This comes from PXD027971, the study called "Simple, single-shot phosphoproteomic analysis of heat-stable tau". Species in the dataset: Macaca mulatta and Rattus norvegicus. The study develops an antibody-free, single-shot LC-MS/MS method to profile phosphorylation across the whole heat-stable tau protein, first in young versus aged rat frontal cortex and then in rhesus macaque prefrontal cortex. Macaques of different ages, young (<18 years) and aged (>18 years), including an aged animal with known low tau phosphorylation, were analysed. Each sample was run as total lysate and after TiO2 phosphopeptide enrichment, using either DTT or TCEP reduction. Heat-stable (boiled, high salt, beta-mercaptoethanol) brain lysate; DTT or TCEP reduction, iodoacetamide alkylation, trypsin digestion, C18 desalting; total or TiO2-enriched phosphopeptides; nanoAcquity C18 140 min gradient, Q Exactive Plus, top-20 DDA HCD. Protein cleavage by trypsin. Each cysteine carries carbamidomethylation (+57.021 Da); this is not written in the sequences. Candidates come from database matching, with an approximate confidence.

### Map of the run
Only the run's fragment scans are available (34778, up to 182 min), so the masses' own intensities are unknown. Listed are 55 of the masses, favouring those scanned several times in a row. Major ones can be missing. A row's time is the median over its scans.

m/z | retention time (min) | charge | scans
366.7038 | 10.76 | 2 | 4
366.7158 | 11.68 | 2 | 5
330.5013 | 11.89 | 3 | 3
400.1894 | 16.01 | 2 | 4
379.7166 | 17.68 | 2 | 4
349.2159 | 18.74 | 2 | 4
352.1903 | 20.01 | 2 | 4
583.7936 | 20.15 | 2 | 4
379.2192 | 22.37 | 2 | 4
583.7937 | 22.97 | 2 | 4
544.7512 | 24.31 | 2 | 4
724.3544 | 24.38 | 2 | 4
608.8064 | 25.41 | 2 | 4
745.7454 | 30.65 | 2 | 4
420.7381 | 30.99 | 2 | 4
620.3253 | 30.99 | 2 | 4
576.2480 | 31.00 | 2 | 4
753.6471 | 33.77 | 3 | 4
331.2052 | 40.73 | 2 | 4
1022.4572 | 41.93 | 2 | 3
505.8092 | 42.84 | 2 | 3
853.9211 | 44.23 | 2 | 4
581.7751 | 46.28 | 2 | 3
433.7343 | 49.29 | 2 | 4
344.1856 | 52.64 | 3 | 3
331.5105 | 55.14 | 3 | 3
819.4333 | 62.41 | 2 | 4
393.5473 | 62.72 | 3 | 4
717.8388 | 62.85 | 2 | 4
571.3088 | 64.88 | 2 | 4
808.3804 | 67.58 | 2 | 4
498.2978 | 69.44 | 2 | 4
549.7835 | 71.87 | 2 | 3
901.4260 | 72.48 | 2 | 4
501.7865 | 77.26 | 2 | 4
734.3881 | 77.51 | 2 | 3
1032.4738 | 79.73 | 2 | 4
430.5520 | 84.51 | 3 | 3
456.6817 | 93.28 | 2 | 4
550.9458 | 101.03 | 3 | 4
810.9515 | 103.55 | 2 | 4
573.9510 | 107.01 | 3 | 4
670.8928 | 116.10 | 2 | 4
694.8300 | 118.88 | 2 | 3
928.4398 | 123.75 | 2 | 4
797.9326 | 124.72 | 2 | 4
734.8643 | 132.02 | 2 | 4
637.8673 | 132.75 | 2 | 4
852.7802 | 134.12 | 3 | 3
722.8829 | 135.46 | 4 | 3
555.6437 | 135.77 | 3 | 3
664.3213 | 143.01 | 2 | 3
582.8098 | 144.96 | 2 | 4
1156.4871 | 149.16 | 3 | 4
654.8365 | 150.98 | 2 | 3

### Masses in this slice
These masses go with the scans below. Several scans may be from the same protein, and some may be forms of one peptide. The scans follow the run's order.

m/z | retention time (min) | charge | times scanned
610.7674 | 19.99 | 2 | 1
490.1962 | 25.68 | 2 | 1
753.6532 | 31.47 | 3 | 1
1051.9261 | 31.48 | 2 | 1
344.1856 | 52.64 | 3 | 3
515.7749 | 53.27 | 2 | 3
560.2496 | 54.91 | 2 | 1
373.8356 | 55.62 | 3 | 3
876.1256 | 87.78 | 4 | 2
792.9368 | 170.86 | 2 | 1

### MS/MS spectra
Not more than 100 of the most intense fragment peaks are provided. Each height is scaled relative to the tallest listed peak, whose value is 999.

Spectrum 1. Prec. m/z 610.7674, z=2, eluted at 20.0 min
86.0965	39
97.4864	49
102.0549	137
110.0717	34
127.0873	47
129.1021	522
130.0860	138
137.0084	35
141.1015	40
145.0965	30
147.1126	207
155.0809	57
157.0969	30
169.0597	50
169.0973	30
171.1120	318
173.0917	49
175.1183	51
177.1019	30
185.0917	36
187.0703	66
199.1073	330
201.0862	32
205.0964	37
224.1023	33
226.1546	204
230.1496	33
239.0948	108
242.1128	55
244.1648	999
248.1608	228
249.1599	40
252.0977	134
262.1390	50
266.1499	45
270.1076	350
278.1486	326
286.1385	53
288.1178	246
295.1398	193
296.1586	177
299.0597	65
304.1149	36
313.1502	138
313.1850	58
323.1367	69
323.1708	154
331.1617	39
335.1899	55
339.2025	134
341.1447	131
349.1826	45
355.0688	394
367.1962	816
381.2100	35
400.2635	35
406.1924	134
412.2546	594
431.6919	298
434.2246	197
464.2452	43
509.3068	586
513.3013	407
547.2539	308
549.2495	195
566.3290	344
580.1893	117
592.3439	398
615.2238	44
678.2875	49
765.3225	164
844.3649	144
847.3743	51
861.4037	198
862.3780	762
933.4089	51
Assignments: y1 +K (147.1126) | y2 +T (248.1608) | y4 +GE (434.2246) | y5 +N[Deamidated] (549.2495) | y6 +E (678.2875) | y7 +S (765.3225) | y8 +P (862.3780) | y8(2+) (431.6919) | y9 +A (933.4089) | b2 +EG (187.0703) | b3 +T (288.1178) | y1-H2O (129.1021) | y1-NH3 (130.0860) | y2-H2O (230.1496) | y8-H2O (844.3649) | b2-H2O (169.0597) | b3-H2O (270.1076) | b4-H2O (341.1447) | a1 (102.0549) | internal PSEN[Deamidated]GE (615.2238)
Likeliest peptide: EGTAPSEN[Deamidated]GETK (99%)

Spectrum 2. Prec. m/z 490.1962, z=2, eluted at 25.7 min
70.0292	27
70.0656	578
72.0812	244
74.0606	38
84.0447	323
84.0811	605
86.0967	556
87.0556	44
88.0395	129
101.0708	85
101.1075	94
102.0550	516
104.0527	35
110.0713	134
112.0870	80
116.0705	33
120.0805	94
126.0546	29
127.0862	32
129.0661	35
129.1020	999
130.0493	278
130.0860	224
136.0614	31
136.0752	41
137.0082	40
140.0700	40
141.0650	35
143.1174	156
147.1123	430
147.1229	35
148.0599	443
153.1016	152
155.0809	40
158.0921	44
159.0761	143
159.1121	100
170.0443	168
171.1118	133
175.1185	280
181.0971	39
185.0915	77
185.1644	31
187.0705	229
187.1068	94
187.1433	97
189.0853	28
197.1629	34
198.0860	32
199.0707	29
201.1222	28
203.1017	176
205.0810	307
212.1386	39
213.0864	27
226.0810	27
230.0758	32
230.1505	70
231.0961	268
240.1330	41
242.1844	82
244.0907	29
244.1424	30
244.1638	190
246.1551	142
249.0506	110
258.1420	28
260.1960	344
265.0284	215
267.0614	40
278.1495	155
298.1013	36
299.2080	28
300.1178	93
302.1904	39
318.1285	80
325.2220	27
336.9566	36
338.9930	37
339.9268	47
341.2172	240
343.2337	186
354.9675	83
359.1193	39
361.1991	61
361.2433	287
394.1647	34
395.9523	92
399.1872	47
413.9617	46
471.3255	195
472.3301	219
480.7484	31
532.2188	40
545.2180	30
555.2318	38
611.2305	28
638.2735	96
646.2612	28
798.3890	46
Assignments: y1 +E (148.0599) | y2 +G (205.0810) | b2 +TE (231.0961) | b3 +S (318.1285) | b5 +VD (532.2188) | b6 +N (646.2612) | y1-H2O (130.0493) | y2-H2O (187.0705) | b2-H2O (213.0864) | b3-H2O (300.1178) | b4-H2O (399.1872) | a1 (74.0606) | a2 (203.1017) | immonium V (72.0812) | immonium E-H2O (84.0447) | immonium N (87.0556) | immonium D (88.0395) | immonium E (102.0550)
Likeliest peptide: TESVDNEGE (99%)

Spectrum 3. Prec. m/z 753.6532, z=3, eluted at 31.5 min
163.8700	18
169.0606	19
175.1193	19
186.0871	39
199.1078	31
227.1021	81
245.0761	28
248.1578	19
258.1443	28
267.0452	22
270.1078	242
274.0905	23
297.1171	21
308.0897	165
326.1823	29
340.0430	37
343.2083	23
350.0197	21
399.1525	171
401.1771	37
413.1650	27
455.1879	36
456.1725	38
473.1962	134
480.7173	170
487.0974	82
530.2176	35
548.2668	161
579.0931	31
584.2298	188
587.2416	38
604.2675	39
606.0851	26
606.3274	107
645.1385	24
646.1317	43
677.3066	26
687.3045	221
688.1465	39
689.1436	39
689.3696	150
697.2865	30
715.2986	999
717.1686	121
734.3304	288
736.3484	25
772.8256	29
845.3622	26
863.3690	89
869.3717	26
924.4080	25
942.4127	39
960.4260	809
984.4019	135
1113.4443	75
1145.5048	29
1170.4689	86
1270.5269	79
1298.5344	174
Assignments: y5 (548.2668) | y6 +E (677.3066) | y7 +G (734.3304) | y8 +E (863.3690) | y9 +P (960.4260) | y9(2+) (480.7173) | y11 +GQ (1145.5048) | b3 +RED (401.1771) | b4 +E (530.2176) | b5 +G (587.2416) | b6 +Q (715.2986) | b8 +PG (869.3717) | b9 +D (984.4019) | b10 +E (1113.4443) | b11 +G (1170.4689) | b12 +Q (1298.5344) | y2-H2O (258.1443) | y8-H2O (845.3622) | y9-H2O (942.4127) | b6-H2O (697.2865) | a6 (687.3045) | a12 (1270.5269) | internal GQ (186.0871) | internal PE-CO (199.1078) | internal PE (227.1021) | internal ED (245.0761) | internal PGD (270.1078) | internal PGDE (399.1525) | internal PEGE (413.1650) | internal PGDEG (456.1725) | internal PGDEGQ (584.2298)
Likeliest peptide: REDEGQPGDEGQPEGEGSQEK picked at isotope +1 (99%)

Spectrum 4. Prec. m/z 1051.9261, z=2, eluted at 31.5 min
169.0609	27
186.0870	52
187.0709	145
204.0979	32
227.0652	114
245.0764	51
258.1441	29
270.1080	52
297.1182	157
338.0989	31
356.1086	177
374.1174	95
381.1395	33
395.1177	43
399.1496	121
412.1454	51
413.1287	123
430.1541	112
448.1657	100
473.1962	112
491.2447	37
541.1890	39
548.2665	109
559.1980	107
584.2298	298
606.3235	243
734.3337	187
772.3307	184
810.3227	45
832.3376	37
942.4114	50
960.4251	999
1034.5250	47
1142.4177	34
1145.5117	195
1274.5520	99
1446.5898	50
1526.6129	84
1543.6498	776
Assignments: y4 (491.2447) | y5 +G (548.2665) | y7 +GE (734.3337) | y9 +PE (960.4251) | y11 +GQ (1145.5117) | y12 +E (1274.5520) | y14 +GD (1446.5898) | y15 +P (1543.6498) | y15(2+) (772.3307) | b2 +ED (245.0764) | b3 +E (374.1174) | b5 +GQ (559.1980) | b11 (1142.4177) | y2-H2O (258.1441) | y9-H2O (942.4114) | y15-NH3 (1526.6129) | b2-H2O (227.0652) | b3-H2O (356.1086) | b4-H2O (413.1287) | b5-H2O (541.1890) | internal EG-H2O (169.0609) | internal GQ (186.0870) | internal EG (187.0709) | internal PGD (270.1080) | internal PGDE (399.1496) | internal DEGQ (430.1541) | internal PGDEGQ (584.2298)
Likeliest peptide: EDEGQPGDEGQPEGEGSQEK picked at isotope +1 (99%)

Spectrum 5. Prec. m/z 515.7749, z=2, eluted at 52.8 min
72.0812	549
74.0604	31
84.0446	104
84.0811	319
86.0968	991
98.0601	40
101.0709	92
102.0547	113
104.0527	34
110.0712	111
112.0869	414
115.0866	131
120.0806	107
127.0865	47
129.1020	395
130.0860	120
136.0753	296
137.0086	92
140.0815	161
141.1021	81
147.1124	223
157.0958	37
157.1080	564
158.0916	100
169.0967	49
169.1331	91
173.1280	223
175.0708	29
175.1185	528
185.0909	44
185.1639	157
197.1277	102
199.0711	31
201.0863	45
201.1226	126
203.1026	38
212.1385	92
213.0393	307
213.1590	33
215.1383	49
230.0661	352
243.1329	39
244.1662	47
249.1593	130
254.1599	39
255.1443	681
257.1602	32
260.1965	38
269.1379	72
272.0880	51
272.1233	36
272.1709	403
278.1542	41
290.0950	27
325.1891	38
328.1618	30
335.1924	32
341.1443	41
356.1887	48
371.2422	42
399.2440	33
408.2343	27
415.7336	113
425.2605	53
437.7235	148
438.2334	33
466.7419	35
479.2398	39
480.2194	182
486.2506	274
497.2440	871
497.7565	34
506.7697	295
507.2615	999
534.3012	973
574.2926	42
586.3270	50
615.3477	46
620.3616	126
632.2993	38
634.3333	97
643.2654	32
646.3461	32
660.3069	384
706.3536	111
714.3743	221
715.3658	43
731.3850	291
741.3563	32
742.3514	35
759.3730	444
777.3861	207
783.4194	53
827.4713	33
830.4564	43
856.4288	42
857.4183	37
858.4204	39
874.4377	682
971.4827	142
Assignments: y1 +R (175.1185) | y2 +P (272.1709) | y3 +V (371.2422) | y4 +Y (534.3012) | y6 +GD (706.3536) | y7 +A (777.3861) | y8 +P (874.4377) | y8(2+) (437.7235) | b2 +RP (254.1599) | b5 +AGD (497.2440) | b6 +Y (660.3069) | b7 +V (759.3730) | b8 +P (856.4288) | y1-H2O (157.1080) | y1-NH3 (158.0916) | y2-NH3 (255.1443) | y5-NH3 (632.2993) | y8-NH3 (857.4183) | b5-NH3 (480.2194) | b7-NH3 (742.3514) | a7 (731.3850) | parent-H2O(2+) (506.7697) | parent-NH3(2+) (507.2615) | internal PA-CO (141.1021) | internal PA (169.0967) | internal VP-CO (169.1331) | internal VP (197.1277) | internal PAGD (341.1443) | immonium V (72.0812) | immonium R-NH3 (112.0869) | immonium Y (136.0753) | y8-NH3 isotope (858.4204)
Likeliest peptide: RPAGDYVPR (99%)

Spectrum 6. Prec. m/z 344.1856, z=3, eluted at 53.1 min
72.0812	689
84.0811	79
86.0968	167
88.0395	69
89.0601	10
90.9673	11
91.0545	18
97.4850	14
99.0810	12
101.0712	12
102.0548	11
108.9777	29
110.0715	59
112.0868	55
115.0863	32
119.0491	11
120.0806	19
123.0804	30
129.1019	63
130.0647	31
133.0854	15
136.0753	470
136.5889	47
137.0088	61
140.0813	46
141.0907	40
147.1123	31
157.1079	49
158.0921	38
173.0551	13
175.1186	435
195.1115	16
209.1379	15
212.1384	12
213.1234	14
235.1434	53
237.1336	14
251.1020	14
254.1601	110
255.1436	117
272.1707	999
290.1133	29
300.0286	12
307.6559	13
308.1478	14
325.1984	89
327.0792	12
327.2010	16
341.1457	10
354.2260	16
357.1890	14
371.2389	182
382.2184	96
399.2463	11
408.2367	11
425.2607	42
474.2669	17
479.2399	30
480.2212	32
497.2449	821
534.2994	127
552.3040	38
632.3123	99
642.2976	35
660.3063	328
The same neutral mass as scan 5, in a different charge state and at about the same time. Recurring here: that scan's b2, b5, b6, y1, y2, y3 and y4.
Assignments: y1 +R (175.1186) | y2 +P (272.1707) | y2(2+) (136.5889) | y3 +V (371.2389) | y4 +Y (534.2994) | b2 +RP (254.1601) | b3 +A (325.1984) | b4 +G (382.2184) | b5 +D (497.2449) | b6 +Y (660.3063) | y1-H2O (157.1079) | y1-NH3 (158.0921) | y2-NH3 (255.1436) | b2-NH3 (237.1336) | b5-NH3 (480.2212) | b6-H2O (642.2976) | a4 (354.2260) | a6 (632.3123) | internal GD (173.0551) | internal PAGD (341.1457) | immonium V (72.0812) | immonium D (88.0395) | immonium R-NH3 (112.0868) | immonium Y (136.0753)
Likeliest peptide: RPAGDYVPR (99%)

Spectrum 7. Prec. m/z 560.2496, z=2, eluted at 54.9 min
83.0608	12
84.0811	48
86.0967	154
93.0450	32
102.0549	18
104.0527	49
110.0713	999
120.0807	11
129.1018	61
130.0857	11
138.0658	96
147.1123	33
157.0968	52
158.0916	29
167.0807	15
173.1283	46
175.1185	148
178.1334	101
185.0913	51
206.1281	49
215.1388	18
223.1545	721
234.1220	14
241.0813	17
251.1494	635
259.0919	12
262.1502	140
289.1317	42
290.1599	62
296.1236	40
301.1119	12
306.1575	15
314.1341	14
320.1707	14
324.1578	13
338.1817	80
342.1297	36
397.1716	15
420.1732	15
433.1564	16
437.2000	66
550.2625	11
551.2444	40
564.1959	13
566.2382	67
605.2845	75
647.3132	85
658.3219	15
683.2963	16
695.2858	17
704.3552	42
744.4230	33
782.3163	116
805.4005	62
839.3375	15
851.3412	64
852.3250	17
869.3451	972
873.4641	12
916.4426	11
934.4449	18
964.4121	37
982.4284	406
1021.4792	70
Assignments: y1 +R (175.1185) | y2 +M (306.1575) | y3 +M (437.2000) | y4 +E (566.2382) | y5 +E (695.2858) | y6 +S (782.3163) | y7 +S (869.3451) | y8 +L (982.4284) | b2 +HL (251.1494) | b3 +S (338.1817) | b6 +SEE (683.2963) | y1-NH3 (158.0916) | y2-NH3 (289.1317) | y3-NH3 (420.1732) | y7-H2O (851.3412) | y7-NH3 (852.3250) | y8-H2O (964.4121) | b3-H2O (320.1707) | a2 (223.1545) | parent-H2O(2+) (551.2444) | internal EE-H2O (241.0813) | internal EE (259.0919) | internal SSEE (433.1564) | immonium L/I (86.0967) | immonium E (102.0549) | immonium M (104.0527) | immonium H (110.0713)
Likeliest peptide: HLSSEEMMR (99%)

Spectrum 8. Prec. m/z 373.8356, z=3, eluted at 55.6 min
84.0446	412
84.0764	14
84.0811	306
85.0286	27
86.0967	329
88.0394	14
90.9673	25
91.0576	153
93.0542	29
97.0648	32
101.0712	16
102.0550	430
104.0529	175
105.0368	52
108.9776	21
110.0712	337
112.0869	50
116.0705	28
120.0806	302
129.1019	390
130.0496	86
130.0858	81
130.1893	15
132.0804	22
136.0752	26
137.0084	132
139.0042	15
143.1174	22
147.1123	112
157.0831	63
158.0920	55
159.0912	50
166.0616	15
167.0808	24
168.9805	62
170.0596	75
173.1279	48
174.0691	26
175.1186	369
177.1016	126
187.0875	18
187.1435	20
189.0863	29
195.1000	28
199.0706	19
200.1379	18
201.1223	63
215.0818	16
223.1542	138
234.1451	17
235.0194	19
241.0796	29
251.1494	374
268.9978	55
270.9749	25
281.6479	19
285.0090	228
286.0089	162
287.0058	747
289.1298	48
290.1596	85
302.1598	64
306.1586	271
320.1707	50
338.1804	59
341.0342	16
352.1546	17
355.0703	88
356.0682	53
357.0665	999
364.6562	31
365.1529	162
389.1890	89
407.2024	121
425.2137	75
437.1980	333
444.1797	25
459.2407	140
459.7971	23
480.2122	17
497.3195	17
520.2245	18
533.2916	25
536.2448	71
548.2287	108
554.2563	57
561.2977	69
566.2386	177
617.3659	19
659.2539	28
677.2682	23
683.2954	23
Same neutral mass as scan 7, at another charge. Shared peaks include that scan's b2, b3, b6, y1, y2, y3 and y4.
Assignments: y1 +R (175.1186) | y2 +M (306.1586) | y3 +M (437.1980) | y4 +E (566.2386) | b2 +HL (251.1494) | b3 +S (338.1804) | b4 +S (425.2137) | b5 +E (554.2563) | b6 +E (683.2954) | y1-NH3 (158.0920) | y2-NH3 (289.1298) | y4-H2O (548.2287) | y5-H2O (677.2682) | b3-H2O (320.1707) | b4-H2O (407.2024) | b5-H2O (536.2448) | a2 (223.1542) | immonium E-H2O (84.0446) | immonium L/I (86.0967) | immonium E (102.0550) | immonium M (104.0529) | immonium H (110.0712) | immonium R-NH3 (112.0869)
Likeliest peptide: HLSSEEMMR (99%)

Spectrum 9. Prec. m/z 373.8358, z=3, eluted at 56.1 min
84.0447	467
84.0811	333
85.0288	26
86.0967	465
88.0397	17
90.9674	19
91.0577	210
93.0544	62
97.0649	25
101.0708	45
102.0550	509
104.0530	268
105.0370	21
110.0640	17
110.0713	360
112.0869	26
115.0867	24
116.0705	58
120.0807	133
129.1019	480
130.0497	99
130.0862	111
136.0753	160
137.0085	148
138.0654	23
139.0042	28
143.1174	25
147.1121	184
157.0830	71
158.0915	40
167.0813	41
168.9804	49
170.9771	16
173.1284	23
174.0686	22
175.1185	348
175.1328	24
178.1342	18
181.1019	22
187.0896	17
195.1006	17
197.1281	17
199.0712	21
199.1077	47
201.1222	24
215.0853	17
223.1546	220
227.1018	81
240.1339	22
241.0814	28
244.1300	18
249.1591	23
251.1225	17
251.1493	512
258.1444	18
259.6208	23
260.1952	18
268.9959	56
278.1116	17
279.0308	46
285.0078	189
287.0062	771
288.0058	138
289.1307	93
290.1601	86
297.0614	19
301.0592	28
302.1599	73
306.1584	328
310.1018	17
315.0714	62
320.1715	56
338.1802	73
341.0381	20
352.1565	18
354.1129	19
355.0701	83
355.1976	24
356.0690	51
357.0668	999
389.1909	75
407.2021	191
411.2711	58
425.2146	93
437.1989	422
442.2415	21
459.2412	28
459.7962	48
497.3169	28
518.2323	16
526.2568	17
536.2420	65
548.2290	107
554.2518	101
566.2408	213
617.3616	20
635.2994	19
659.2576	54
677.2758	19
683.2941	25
The same precursor as scan 8. Recurring here: that scan's b3, b4, b5, b6, y1, y2, y3 and y4.
Assignments: y1 +R (175.1185) | y2 +M (306.1584) | y3 +M (437.1989) | y4 +E (566.2408) | b2 +HL (251.1493) | b3 +S (338.1802) | b4 +S (425.2146) | b5 +E (554.2518) | b6 +E (683.2941) | y1-NH3 (158.0915) | y2-NH3 (289.1307) | y4-H2O (548.2290) | y5-H2O (677.2758) | b3-H2O (320.1715) | b4-H2O (407.2021) | b5-H2O (536.2420) | a2 (223.1546) | a5 (526.2568) | immonium E-H2O (84.0447) | immonium L/I (86.0967) | immonium E (102.0550) | immonium M (104.0530) | immonium H (110.0713) | immonium R-NH3 (112.0869)
Likeliest peptide: HLSSEEMMR (99%)

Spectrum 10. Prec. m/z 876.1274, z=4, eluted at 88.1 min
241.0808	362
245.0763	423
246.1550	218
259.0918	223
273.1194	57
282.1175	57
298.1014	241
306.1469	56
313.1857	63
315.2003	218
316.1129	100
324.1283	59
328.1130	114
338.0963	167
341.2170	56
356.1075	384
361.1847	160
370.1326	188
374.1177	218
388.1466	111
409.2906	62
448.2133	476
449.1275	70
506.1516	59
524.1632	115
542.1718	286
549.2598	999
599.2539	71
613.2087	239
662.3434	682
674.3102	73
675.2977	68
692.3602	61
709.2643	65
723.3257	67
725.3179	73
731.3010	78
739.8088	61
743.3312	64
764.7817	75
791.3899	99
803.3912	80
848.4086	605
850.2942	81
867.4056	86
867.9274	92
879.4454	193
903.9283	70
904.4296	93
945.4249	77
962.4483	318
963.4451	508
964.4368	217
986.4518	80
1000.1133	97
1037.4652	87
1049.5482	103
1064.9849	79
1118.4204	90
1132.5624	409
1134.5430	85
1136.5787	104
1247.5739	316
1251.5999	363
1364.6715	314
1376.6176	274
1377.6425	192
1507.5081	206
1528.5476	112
Assignments: -
Likeliest peptide: no reliable match

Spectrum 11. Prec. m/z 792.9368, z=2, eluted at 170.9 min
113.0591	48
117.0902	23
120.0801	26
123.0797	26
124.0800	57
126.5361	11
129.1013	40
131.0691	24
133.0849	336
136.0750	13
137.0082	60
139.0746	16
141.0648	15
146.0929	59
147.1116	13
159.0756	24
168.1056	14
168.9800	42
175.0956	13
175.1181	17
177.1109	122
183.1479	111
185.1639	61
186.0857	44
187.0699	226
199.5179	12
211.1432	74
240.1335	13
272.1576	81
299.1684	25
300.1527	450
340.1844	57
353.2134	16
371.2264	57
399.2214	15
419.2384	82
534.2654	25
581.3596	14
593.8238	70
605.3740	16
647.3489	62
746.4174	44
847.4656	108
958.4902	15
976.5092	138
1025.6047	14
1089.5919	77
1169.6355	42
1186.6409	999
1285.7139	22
Assignments: y1 +R (175.1181) | y3 +ML (419.2384) | y4 +D (534.2654) | y5 +L (647.3489) | y6 +V (746.4174) | y7 +T (847.4656) | y8 +E (976.5092) | y9 +L (1089.5919) | y10 +P (1186.6409) | y10(2+) (593.8238) | y11 +V (1285.7139) | b2 +GE (187.0699) | b3 +L (300.1527) | b4 +V (399.2214) | y8-H2O (958.4902) | a2 (159.0756) | a3 (272.1576) | a4 (371.2264) | internal PL-CO (183.1479) | internal PL (211.1432) | internal PLE (340.1844)
Likeliest peptide: GELVPLETVLDMLR (99%)

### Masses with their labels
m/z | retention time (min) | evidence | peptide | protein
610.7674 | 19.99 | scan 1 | EGTAPSEN[Deamidated]GETK | HMGN3
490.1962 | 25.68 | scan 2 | TESVDNEGE | HMGN3
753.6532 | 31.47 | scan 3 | REDEGQPGDEGQPEGEGSQEK picked at isotope +1 | a variant or close relative of TCEAL3
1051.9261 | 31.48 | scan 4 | EDEGQPGDEGQPEGEGSQEK picked at isotope +1 | a variant or close relative of TCEAL3
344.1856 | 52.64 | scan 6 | RPAGDYVPR | a variant or close relative of TCEAL3
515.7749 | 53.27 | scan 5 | RPAGDYVPR | a variant or close relative of TCEAL3
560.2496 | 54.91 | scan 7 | HLSSEEMMR | TCEAL3
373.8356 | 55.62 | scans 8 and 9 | HLSSEEMMR | TCEAL3
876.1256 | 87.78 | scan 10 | unknown | -
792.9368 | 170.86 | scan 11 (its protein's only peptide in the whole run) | GELVPLETVLDMLR | Ak1 (rests on one peptide)

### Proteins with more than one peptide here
- Scans 1 and 2: 2 peptides of High mobility group nucleosome-binding domain-containing protein 3 (HMGN3, F7FVE3). These scans cover residues 73-84 and 120-128 of its 128 residues.
- Scans 3, 4, 5, 6, 7, 8 and 9: 4 peptides of Transcription elongation factor A protein-like 3 (TCEAL3, H9FQJ4) or of its close relatives.